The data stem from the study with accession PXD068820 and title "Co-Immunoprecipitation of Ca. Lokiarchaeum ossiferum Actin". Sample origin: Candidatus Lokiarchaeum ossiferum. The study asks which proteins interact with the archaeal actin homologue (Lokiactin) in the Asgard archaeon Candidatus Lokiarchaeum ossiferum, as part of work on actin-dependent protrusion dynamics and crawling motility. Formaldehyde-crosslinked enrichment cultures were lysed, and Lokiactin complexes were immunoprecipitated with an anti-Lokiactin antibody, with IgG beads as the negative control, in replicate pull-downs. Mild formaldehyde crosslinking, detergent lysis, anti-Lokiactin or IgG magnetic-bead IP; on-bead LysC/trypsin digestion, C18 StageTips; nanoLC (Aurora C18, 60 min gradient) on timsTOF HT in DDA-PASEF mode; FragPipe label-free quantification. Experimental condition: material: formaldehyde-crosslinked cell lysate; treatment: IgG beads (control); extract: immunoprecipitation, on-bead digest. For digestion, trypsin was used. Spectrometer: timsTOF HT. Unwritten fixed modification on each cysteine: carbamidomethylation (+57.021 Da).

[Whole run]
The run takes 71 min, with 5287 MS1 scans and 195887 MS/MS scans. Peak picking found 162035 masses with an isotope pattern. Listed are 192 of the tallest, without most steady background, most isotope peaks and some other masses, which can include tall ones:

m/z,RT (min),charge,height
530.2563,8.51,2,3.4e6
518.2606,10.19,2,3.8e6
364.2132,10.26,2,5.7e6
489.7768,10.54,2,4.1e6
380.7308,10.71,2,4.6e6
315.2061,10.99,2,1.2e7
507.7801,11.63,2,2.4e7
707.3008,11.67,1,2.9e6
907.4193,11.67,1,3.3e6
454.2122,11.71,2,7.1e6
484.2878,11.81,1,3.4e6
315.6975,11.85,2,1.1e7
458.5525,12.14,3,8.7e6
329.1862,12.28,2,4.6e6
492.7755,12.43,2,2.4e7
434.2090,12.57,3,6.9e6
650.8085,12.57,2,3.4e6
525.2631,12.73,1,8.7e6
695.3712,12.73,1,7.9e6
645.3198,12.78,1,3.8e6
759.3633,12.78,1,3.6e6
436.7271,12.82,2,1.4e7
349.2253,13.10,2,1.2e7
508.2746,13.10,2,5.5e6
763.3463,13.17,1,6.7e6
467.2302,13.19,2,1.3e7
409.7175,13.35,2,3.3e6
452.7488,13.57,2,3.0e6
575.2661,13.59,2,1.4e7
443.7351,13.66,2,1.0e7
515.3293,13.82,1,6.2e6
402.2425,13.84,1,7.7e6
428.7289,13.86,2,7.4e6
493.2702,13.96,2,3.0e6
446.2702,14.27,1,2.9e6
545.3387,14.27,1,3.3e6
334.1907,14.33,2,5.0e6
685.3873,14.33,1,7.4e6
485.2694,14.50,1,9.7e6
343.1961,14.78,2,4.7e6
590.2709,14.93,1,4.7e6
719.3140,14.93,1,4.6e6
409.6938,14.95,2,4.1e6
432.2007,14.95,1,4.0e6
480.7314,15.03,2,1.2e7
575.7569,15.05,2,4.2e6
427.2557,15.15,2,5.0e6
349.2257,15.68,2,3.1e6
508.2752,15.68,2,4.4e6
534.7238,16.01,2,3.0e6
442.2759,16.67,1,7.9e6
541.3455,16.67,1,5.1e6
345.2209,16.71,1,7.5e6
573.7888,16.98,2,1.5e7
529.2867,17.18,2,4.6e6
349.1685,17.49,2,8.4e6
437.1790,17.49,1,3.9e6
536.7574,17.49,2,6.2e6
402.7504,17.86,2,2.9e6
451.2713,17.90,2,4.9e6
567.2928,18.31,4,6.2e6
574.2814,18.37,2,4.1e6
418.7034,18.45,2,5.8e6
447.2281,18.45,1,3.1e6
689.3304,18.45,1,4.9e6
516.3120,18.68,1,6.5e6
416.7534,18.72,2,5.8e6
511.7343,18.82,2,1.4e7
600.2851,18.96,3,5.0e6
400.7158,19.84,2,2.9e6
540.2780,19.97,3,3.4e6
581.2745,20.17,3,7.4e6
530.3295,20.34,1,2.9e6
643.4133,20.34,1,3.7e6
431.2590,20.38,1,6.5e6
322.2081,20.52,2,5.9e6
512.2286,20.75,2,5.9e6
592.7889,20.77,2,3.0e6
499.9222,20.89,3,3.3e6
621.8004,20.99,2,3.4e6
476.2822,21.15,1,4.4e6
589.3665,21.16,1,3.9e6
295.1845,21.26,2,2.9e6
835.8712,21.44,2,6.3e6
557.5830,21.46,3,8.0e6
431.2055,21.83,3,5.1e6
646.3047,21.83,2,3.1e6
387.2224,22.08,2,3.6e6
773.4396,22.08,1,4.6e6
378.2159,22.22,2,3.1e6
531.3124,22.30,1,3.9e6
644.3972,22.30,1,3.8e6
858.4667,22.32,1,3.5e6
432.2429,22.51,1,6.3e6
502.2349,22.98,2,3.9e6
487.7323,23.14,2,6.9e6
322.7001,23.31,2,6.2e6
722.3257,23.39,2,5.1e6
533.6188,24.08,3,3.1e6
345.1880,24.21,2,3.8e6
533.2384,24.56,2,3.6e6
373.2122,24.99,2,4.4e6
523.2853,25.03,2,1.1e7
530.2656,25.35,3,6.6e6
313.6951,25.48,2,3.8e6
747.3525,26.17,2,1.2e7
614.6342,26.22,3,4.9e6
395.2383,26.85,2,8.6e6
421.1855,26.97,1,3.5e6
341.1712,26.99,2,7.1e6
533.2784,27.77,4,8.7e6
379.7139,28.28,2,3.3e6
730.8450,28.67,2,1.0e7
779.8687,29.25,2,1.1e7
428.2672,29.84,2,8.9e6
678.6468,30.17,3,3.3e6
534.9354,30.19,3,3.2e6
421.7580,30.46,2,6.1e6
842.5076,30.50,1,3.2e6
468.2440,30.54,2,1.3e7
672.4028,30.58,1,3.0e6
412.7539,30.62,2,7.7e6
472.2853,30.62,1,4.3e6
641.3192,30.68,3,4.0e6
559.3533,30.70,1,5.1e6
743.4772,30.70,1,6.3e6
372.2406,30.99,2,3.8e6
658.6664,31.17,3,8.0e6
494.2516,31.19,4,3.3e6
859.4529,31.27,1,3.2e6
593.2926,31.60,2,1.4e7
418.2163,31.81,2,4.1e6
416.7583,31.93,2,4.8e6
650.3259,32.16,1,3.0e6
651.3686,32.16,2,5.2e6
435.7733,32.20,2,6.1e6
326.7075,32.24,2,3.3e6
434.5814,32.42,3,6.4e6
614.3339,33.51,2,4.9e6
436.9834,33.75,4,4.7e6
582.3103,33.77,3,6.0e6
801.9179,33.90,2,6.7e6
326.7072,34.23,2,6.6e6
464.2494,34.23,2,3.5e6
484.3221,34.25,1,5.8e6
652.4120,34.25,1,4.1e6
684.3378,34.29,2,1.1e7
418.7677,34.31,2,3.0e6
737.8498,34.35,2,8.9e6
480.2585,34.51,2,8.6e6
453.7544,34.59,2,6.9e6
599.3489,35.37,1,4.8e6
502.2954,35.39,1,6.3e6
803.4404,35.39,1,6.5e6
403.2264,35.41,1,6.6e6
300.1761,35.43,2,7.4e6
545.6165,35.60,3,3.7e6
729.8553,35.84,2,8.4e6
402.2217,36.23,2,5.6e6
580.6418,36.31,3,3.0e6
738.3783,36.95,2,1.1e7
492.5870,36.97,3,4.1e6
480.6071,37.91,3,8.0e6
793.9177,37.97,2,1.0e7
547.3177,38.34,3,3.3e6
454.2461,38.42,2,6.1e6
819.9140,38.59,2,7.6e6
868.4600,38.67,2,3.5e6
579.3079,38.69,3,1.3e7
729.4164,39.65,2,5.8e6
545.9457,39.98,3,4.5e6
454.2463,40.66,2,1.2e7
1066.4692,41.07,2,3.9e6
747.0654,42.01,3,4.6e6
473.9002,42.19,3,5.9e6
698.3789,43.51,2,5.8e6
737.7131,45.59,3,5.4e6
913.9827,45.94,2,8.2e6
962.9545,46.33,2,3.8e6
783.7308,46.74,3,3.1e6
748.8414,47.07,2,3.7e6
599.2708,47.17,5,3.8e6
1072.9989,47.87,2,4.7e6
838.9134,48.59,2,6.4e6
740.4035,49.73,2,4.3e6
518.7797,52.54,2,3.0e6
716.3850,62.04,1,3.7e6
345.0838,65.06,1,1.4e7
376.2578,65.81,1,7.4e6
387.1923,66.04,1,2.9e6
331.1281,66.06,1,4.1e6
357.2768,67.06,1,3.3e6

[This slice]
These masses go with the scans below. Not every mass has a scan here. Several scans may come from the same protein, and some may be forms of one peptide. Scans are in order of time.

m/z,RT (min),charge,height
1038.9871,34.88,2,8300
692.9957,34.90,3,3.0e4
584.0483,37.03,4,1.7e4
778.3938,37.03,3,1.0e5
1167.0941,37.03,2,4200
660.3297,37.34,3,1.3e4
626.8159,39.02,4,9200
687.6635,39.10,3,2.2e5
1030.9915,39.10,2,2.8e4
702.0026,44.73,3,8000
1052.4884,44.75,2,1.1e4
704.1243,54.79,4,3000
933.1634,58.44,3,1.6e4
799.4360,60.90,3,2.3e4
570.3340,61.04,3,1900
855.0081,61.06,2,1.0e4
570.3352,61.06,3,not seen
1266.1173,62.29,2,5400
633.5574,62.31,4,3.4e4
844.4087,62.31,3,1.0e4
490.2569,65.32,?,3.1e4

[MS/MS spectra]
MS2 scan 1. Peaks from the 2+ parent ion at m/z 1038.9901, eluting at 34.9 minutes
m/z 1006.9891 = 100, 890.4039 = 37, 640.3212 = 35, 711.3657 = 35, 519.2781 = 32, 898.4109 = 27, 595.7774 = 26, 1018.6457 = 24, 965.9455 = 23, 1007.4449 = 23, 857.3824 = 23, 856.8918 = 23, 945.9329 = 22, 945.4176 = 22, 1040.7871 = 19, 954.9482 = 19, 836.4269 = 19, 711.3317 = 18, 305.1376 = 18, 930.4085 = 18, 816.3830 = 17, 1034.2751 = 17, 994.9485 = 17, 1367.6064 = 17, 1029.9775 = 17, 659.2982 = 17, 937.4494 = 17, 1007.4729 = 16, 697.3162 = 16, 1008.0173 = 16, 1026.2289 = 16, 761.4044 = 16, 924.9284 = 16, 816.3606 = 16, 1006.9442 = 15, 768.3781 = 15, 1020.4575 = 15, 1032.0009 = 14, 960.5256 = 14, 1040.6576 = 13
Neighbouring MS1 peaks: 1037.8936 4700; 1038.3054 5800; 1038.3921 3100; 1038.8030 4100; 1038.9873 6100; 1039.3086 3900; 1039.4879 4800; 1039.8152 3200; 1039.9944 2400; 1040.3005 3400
Peak assignments: 519.2781 y(5), 640.3212 b(6), 711.3657 b(7), 761.4044 y(7), 768.3781 b(8), 816.3606 y(17)++, 856.8918 b(18)-H2O++, 857.3824 b(18)-NH3++, 930.4085 b(19)++, 945.4176 y(19)-NH3++, 965.9455 b(20)++, 1006.9891 precursor-CH4SO++, 1029.9775 precursor-H2O++
First choice: GLQFGHAGAM(ox)AGSDLETAEAK 90%

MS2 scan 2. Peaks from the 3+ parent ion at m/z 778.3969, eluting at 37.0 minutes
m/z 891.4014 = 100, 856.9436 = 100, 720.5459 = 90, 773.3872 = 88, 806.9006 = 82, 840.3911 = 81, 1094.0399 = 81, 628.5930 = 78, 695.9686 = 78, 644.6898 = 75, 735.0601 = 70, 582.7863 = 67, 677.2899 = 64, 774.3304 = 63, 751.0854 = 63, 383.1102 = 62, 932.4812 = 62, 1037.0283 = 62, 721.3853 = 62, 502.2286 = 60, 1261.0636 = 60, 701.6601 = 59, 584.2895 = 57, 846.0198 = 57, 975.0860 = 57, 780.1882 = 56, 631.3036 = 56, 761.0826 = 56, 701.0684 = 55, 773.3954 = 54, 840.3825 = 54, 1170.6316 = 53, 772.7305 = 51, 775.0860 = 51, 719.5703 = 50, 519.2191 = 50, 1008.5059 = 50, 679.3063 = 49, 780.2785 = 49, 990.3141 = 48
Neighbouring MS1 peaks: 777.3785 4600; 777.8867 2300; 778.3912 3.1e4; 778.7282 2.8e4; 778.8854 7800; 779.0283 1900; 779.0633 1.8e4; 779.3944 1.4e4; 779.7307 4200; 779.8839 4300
Peak assignments: 582.7863 y(10)++, 631.3036 y(11)-H2O++, 721.3853 y(6), 772.7305 precursor-NH3+++, 806.9006 b(15)++, 932.4812 y(17)++, 1037.0283 b(19)++, 1094.0399 b(20)++
First choice: RPTDVVVSISDDRGDVPTYNK 90%

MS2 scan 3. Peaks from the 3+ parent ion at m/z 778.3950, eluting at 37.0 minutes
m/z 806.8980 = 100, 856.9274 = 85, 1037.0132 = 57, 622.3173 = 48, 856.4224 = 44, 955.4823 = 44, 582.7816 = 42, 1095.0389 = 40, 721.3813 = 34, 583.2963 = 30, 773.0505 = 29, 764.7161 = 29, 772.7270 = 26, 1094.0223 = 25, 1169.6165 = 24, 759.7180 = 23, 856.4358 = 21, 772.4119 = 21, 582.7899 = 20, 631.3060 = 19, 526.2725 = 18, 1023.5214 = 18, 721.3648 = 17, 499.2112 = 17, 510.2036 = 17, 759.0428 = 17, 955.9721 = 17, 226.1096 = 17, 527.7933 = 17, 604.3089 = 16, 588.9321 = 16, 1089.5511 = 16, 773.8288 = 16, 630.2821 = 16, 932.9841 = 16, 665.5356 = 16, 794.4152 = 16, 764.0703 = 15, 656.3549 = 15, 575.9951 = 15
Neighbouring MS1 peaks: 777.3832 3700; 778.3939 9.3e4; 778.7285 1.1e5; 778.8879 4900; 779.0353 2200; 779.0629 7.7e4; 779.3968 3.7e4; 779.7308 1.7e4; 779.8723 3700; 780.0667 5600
Same precursor as scan 2 and at about the same time. Recurring here: scan 2's b(15)++, b(19)++, b(20)++, y(6) and y(10)++.
Peak assignments: 527.7933 b(10)++, 582.7899 y(10)++, 604.3089 y(5)-H2O, 622.3173 y(5), 631.3060 y(11)-H2O++, 721.3813 y(6), 772.7270 precursor-NH3+++, 806.8980 b(15)++, 856.4358 b(16)++, 955.4823 b(18)++, 1037.0132 b(19)++, 1094.0223 b(20)++, 1169.6165 b(11)
First choice: RPTDVVVSISDDRGDVPTYNK 90%

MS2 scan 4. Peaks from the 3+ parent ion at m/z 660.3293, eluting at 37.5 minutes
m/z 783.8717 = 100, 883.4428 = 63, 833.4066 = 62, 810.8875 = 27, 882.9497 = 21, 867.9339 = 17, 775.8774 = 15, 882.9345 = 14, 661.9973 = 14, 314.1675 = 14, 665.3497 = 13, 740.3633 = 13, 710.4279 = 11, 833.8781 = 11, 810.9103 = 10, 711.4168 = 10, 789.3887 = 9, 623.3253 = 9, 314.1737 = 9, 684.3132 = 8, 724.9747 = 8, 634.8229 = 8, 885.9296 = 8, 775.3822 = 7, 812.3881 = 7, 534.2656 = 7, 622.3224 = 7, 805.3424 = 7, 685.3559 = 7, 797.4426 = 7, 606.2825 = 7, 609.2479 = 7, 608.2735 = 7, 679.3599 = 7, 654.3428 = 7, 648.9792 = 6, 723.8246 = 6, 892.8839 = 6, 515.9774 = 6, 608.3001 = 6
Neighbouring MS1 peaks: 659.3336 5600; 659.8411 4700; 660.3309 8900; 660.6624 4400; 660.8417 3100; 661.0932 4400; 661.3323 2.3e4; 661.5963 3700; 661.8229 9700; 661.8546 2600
Peak assignments: 314.1737 b(3), 622.3224 y(5), 740.3633 y(13)++, 783.8717 y(14)++, 833.4066 y(15)++, 882.9345 y(16)++
First choice: DVVVSISDDRGDVPTYNK 90%

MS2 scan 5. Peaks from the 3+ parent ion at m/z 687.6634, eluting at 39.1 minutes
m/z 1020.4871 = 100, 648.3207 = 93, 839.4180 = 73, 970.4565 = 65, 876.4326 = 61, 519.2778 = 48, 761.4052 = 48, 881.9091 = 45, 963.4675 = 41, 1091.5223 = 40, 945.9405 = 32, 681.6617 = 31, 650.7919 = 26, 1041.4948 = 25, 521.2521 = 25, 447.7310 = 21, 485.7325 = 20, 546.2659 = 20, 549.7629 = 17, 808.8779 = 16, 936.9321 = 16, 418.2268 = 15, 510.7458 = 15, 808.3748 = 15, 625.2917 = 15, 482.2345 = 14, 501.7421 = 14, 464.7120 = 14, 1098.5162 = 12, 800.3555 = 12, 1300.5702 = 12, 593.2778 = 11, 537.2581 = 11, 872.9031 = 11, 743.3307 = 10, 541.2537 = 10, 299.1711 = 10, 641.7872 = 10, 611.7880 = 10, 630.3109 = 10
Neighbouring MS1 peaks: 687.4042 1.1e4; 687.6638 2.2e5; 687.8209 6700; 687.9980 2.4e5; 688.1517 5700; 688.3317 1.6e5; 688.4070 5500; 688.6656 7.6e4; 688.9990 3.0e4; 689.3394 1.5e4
Compared with scan 1, this peptide measures about 16.00 Da lighter. Recurring here: scan 1's y(5) and y(7). Moved by the same mass, divided by the ion's charge: that scan's y(17)++ to 808.3748.
Peak assignments: 299.1711 b(3), 418.2268 y(4), 482.2345 y(9)++, 485.7325 b(10)++, 501.7421 y(10)-H2O++, 510.7458 y(10)++, 519.2778 y(5), 521.2521 b(11)++, 537.2581 y(11)-H2O++, 541.2537 b(12)-NH3++, 546.2659 y(11)++, 549.7629 b(12)++, 593.2778 b(13)++, 611.7880 y(12)++, 630.3109 y(6)-H2O, 641.7872 b(14)-H2O++, 648.3207 y(6), 650.7919 b(14)++, 681.6617 precursor-H2O+++, 761.4052 y(7), 808.3748 y(17)++, 808.8779 y(17)++ iso1, 839.4180 b(9), 872.9031 y(18)-H2O++, 876.4326 y(8), 881.9091 y(18)++, 936.9321 y(19)-H2O++, 945.9405 y(19)++, 963.4675 y(9), 970.4565 b(10), 1020.4871 y(10), 1041.4948 b(11), 1091.5223 y(11), 1098.5162 b(12), 1300.5702 b(14)
First choice: GLQFGHAGAMAGSDLETAEAK 99%

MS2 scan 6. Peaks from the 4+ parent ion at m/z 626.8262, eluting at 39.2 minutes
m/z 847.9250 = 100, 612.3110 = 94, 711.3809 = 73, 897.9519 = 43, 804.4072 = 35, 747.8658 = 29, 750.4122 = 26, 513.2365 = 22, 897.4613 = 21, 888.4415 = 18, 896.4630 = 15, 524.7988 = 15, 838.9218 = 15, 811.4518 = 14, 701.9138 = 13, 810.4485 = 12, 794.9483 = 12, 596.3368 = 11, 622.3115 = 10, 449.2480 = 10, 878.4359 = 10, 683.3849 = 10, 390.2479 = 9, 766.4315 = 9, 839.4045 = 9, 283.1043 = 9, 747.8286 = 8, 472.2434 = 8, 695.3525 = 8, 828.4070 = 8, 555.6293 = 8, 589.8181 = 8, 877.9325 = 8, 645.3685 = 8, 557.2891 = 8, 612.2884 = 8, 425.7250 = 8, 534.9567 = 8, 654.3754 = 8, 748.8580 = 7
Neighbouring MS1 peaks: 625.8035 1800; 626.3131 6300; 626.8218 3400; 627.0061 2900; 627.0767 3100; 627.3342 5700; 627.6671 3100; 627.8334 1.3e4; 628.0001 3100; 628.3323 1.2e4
Peak assignments: 449.2480 b(8)++, 513.2365 b(4), 612.3110 b(5), 683.3849 a(6), 695.3525 y(12)-H2O++, 711.3809 b(6), 747.8658 y(13)++, 750.4122 y(6), 804.4072 y(14)++, 810.4485 b(7), 828.4070 b(15)++, 838.9218 y(15)-H2O++, 839.4045 y(15)-NH3++, 847.9250 y(15)++, 877.9325 b(16)++, 878.4359 b(16)++ iso1, 888.4415 y(16)-H2O++
First choice: (carb)-RPTDVVVSISDDRGDVPTYNKK 25%

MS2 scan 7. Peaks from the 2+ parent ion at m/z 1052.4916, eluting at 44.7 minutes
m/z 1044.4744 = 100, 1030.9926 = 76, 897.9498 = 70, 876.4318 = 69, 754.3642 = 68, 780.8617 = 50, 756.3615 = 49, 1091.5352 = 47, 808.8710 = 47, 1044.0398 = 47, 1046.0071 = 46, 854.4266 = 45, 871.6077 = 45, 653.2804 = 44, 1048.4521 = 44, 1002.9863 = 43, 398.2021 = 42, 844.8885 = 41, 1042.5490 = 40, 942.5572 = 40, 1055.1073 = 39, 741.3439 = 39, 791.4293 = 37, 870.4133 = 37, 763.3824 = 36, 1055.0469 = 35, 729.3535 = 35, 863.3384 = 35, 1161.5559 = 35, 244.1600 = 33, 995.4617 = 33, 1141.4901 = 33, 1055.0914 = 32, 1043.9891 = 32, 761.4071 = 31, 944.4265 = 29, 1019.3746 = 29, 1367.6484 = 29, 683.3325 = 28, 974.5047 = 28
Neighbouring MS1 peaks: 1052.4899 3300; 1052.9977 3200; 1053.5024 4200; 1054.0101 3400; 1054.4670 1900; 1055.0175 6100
Peak assignments: -
First choice: none found

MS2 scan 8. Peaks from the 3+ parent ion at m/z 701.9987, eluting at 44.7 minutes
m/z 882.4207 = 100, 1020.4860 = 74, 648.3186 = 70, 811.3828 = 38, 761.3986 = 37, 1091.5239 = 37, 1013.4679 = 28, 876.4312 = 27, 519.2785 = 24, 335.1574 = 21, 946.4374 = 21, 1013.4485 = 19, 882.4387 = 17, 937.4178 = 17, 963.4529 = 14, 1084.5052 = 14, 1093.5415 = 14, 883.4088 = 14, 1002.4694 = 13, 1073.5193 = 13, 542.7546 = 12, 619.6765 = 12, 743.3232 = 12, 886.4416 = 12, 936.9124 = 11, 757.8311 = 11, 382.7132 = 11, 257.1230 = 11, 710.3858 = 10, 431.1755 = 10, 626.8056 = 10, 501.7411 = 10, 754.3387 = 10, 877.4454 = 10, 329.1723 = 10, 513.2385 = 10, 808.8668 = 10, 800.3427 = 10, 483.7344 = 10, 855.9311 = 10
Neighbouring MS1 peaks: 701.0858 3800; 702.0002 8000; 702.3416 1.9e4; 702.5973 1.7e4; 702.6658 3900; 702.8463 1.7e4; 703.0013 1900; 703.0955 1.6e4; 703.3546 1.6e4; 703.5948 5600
Peak assignments: -
First choice: no reliable match

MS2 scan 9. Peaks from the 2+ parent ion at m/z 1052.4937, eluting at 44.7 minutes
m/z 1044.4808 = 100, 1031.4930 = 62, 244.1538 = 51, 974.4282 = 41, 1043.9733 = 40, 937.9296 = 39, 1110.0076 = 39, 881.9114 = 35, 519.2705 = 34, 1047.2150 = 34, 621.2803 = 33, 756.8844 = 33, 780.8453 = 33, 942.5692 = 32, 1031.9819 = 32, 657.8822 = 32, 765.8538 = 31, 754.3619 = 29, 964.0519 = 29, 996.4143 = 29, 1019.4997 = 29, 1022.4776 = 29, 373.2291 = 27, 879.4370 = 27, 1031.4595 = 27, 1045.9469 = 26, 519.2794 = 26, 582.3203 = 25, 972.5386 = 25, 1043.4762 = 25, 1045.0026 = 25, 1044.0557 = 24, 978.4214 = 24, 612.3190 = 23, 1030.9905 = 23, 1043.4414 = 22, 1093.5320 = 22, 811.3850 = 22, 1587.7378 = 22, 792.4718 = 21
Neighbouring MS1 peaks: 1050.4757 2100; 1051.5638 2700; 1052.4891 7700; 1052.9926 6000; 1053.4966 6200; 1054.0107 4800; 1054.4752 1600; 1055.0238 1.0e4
Peak assignments: -
First choice: no peptide assigned

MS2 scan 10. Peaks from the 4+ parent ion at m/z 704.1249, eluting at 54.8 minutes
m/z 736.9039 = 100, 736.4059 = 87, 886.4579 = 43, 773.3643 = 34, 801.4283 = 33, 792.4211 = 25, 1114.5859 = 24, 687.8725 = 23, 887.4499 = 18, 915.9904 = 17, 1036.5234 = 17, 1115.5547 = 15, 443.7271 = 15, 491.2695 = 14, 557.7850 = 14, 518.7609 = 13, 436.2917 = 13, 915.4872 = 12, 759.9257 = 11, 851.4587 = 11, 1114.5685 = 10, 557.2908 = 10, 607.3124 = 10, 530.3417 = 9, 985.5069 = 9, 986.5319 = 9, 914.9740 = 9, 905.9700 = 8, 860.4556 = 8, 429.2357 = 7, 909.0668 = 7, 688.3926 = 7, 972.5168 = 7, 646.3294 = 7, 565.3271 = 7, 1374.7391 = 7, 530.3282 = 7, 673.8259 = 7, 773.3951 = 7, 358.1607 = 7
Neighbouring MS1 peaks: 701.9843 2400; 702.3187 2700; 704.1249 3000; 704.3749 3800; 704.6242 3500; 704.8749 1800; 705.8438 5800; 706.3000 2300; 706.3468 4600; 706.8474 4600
Peak assignments: 358.1607 EVE internal, 436.2917 PPKI internal, 443.7271 b(8)++, 491.2695 y(13)+++, 518.7609 y(9)++, 530.3282 y(5), 557.7850 b(10)++, 607.3124 b(11)++, 687.8725 y(12)++, 736.4059 y(13)++, 736.9039 y(13)++ iso1, 773.3643 b(7), 792.4211 y(7), 886.4579 b(8), 905.9700 y(16)-H2O++, 914.9740 y(16)++, 972.5168 y(9)-CH4SO, 985.5069 b(9), 1036.5234 y(9), 1114.5685 b(10), 1374.7391 y(12)
First choice: SEGKIEEIVEVEPPKIPM(ox)DFAQALK 90%

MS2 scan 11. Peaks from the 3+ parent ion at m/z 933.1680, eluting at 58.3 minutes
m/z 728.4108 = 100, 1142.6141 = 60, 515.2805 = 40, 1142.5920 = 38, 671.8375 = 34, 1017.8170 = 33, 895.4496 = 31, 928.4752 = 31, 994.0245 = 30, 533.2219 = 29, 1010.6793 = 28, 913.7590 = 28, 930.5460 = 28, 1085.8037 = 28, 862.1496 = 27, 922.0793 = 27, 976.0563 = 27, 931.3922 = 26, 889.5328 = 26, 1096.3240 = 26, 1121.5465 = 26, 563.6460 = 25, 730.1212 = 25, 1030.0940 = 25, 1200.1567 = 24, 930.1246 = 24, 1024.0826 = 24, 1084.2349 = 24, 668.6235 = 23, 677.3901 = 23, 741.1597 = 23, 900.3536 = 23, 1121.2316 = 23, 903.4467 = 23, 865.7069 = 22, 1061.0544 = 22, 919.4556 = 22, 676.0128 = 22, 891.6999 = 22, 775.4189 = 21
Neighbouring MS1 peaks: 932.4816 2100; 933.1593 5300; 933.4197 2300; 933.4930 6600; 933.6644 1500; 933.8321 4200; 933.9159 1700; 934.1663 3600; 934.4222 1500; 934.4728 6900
Peak assignments: 515.2805 b(5), 671.8375 b(12)++, 677.3901 y(6), 728.4108 y(13)++, 1061.0544 b(19)++
First choice: SEGKIEEIVEVEPPKIPMDFAQALK 60%

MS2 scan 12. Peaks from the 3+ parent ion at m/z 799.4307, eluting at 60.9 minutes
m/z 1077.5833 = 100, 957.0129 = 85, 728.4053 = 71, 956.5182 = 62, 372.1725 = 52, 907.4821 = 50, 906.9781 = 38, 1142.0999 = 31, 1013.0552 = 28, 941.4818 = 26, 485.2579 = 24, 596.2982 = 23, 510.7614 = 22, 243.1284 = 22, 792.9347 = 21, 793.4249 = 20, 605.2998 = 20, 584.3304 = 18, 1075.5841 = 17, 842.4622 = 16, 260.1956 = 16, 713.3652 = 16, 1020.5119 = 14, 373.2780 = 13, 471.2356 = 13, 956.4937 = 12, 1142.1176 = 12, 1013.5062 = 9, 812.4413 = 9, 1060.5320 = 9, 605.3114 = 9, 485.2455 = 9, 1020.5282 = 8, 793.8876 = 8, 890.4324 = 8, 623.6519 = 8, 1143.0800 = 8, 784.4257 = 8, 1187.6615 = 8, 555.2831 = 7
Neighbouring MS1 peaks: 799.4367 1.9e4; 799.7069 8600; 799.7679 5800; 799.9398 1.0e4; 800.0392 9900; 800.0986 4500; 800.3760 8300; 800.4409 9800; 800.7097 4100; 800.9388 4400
Peak assignments: 260.1956 y(2), 372.1725 b(3), 485.2579 b(4), 510.7614 y(9)++, 584.3304 b(5), 713.3652 b(6), 728.4053 y(13)++, 784.4257 y(14)-NH3++, 792.9347 y(14)++, 793.4249 precursor-H2O+++, 812.4413 b(7), 842.4622 y(15)++, 906.9781 y(16)++, 907.4821 y(16)++ iso1, 941.4818 b(8), 956.5182 y(17)++, 957.0129 y(17)++ iso1, 1013.0552 y(18)++, 1020.5119 y(9), 1020.5282 b(9)-H2O, 1060.5320 b(19)-NH3++, 1077.5833 y(19)++, 1142.0999 y(20)++
First choice: IEEIVEVEPPKIPMDFAQALK 99%

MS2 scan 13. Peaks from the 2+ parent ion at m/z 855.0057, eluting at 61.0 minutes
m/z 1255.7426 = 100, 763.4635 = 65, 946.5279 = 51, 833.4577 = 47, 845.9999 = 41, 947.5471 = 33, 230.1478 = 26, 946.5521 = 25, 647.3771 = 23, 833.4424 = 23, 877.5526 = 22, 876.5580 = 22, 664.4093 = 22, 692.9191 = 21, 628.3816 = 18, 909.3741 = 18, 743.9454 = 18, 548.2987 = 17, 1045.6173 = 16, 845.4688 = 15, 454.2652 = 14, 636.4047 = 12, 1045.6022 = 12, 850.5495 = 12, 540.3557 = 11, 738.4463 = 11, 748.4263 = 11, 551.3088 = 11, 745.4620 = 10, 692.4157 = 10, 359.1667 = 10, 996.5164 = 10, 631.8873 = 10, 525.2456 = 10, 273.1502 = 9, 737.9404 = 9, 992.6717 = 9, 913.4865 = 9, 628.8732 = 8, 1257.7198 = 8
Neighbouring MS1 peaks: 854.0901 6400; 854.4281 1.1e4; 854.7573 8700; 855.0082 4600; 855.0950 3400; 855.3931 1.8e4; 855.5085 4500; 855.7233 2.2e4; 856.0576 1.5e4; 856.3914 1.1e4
Peak assignments: 230.1478 TK internal, 454.2652 b(4), 548.2987 y(6), 551.3088 b(5), 628.3816 y(12)++, 631.8873 b(11)++, 636.4047 a(6), 647.3771 y(7), 664.4093 b(6), 692.4157 y(13)++, 745.4620 b(7)-H2O, 763.4635 b(7), 833.4577 y(8), 845.9999 precursor-H2O++, 876.5580 b(8), 946.5279 y(9), 1045.6022 y(10), 1255.7426 y(12)
First choice: (pyro)-QITKPLVIWVTGTAAK 99%

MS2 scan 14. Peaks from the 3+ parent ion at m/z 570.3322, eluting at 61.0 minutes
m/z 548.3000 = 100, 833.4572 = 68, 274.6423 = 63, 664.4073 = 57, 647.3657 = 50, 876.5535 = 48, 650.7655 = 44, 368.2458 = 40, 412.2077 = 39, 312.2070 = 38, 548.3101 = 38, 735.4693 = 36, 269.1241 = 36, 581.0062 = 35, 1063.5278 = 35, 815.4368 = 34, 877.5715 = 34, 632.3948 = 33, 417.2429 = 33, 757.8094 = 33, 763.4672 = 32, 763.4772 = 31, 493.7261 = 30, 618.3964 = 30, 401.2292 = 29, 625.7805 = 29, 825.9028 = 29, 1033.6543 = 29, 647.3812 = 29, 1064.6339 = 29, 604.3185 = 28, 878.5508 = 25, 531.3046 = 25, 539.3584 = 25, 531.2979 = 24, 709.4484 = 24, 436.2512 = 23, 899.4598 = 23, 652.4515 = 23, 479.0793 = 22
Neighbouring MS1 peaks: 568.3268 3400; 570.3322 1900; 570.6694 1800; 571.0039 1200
Same neutral mass as scan 13, at another charge and at about the same time. The peaks in common include that scan's b(6), b(7), b(8), y(6), y(7) and y(8).
Peak assignments: 436.2512 b(4)-H2O, 548.3000 y(6), 647.3657 y(7), 647.3812 b(6)-NH3, 664.4073 b(6), 735.4693 a(7), 763.4672 b(7), 815.4368 y(8)-H2O, 833.4572 y(8), 876.5535 b(8)
First choice: (pyro)-QITKPLVIWVTGTAAK 90%

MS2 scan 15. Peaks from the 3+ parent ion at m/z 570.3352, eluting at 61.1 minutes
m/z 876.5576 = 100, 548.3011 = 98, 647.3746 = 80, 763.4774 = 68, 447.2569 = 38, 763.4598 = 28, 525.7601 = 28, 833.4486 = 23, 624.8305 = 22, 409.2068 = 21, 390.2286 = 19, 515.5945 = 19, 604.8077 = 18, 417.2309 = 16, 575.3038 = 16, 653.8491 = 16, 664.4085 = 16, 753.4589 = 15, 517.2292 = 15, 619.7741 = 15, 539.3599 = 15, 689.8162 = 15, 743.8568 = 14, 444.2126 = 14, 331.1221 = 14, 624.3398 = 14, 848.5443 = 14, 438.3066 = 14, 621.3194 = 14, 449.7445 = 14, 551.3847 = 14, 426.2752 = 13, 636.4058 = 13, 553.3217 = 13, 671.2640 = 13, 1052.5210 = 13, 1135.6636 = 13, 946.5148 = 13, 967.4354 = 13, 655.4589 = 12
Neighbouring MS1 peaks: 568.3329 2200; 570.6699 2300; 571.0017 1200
Same precursor as scan 14 and at about the same time. Recurring here: scan 14's b(6), b(7), b(8), y(6), y(7) and y(8).
Peak assignments: 390.2286 y(4), 417.2309 y(8)++, 438.3066 KPLV internal, 447.2569 y(5), 548.3011 y(6), 636.4058 a(6), 647.3746 y(7), 664.4085 b(6), 763.4774 b(7), 833.4486 y(8), 876.5576 b(8)
First choice: (pyro)-QITKPLVIWVTGTAAK 90%

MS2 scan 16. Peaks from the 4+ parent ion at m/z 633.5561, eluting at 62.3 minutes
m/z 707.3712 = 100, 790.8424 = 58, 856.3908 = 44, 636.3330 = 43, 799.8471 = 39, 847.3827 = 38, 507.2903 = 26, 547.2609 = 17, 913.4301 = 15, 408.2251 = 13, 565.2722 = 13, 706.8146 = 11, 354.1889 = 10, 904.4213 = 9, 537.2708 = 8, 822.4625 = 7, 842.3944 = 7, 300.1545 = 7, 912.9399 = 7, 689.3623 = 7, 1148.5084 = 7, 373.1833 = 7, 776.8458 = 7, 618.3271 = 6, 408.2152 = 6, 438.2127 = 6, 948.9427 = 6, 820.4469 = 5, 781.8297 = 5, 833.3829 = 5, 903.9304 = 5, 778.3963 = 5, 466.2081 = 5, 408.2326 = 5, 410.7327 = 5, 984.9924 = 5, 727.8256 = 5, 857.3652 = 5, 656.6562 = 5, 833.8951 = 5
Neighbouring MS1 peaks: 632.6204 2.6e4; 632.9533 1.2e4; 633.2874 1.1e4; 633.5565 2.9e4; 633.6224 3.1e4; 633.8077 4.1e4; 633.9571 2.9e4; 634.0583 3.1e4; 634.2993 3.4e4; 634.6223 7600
Peak assignments: 300.1545 GEL internal, 354.1889 y(6)++, 408.2251 y(3), 410.7327 y(7)++, 438.2127 a(5), 466.2081 b(5), 507.2903 y(4), 547.2609 b(6)-H2O, 565.2722 b(6), 618.3271 y(5)-H2O, 636.3330 y(5), 689.3623 y(6)-H2O, 706.8146 b(13)++, 707.3712 y(6), 790.8424 b(15)-H2O++, 799.8471 b(15)++, 820.4469 y(7), 847.3827 b(16)-H2O++, 856.3908 b(16)++, 903.9304 b(17)-H2O++, 912.9399 b(17)++
First choice: EAGAHVPSTYDHFGELIAEVFNK 90%

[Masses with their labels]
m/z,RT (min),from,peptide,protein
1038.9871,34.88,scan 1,GLQFGHAGAM(ox)AGSDLETAEAK,ATP citrate synthase (A0ABY6HJT3)
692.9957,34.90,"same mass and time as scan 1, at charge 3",GLQFGHAGAM(ox)AGSDLETAEAK,ATP citrate synthase (A0ABY6HJT3)
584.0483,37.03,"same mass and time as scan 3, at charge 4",RPTDVVVSISDDRGDVPTYNK,ATP citrate synthase (A0ABY6HJT3)
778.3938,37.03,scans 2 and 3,RPTDVVVSISDDRGDVPTYNK,ATP citrate synthase (A0ABY6HJT3)
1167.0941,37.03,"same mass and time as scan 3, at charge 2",RPTDVVVSISDDRGDVPTYNK,ATP citrate synthase (A0ABY6HJT3)
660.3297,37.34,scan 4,DVVVSISDDRGDVPTYNK,ATP citrate synthase (A0ABY6HJT3)
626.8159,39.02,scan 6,(carb)-RPTDVVVSISDDRGDVPTYNKK (only a guess),"ATP citrate synthase (A0ABY6HJT3), if the peptide is right"
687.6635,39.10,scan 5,GLQFGHAGAMAGSDLETAEAK,ATP citrate synthase (A0ABY6HJT3)
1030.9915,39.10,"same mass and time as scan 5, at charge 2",GLQFGHAGAMAGSDLETAEAK,ATP citrate synthase (A0ABY6HJT3)
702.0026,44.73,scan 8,unlabelled,-
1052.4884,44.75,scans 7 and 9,unlabelled,-
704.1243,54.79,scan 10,SEGKIEEIVEVEPPKIPM(ox)DFAQALK,ATP citrate synthase (A0ABY6HJT3)
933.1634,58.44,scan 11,SEGKIEEIVEVEPPKIPMDFAQALK (uncertain),"ATP citrate synthase (A0ABY6HJT3), if the peptide is right"
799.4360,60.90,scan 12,IEEIVEVEPPKIPMDFAQALK,ATP citrate synthase (A0ABY6HJT3)
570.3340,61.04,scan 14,(pyro)-QITKPLVIWVTGTAAK,ATP citrate synthase (A0ABY6HJT3)
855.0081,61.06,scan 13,(pyro)-QITKPLVIWVTGTAAK,ATP citrate synthase (A0ABY6HJT3)
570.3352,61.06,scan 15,(pyro)-QITKPLVIWVTGTAAK,ATP citrate synthase (A0ABY6HJT3)
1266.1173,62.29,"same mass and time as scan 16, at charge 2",EAGAHVPSTYDHFGELIAEVFNK,ATP citrate synthase (A0ABY6HJT3)
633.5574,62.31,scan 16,EAGAHVPSTYDHFGELIAEVFNK,ATP citrate synthase (A0ABY6HJT3)
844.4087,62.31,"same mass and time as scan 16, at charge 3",EAGAHVPSTYDHFGELIAEVFNK,ATP citrate synthase (A0ABY6HJT3)
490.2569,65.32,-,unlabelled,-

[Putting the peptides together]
- Scans 1, 2, 3, 4, 5, 10, 12, 13, 14, 15 and 16: 7 peptides of ATP citrate synthase (NEF87_000072, A0ABY6HJT3). These scans cover residues 251-266, 271-291, 297-319, 322-346 and 352-372 of its 610 residues. Scans 6 and 11 may belong here too.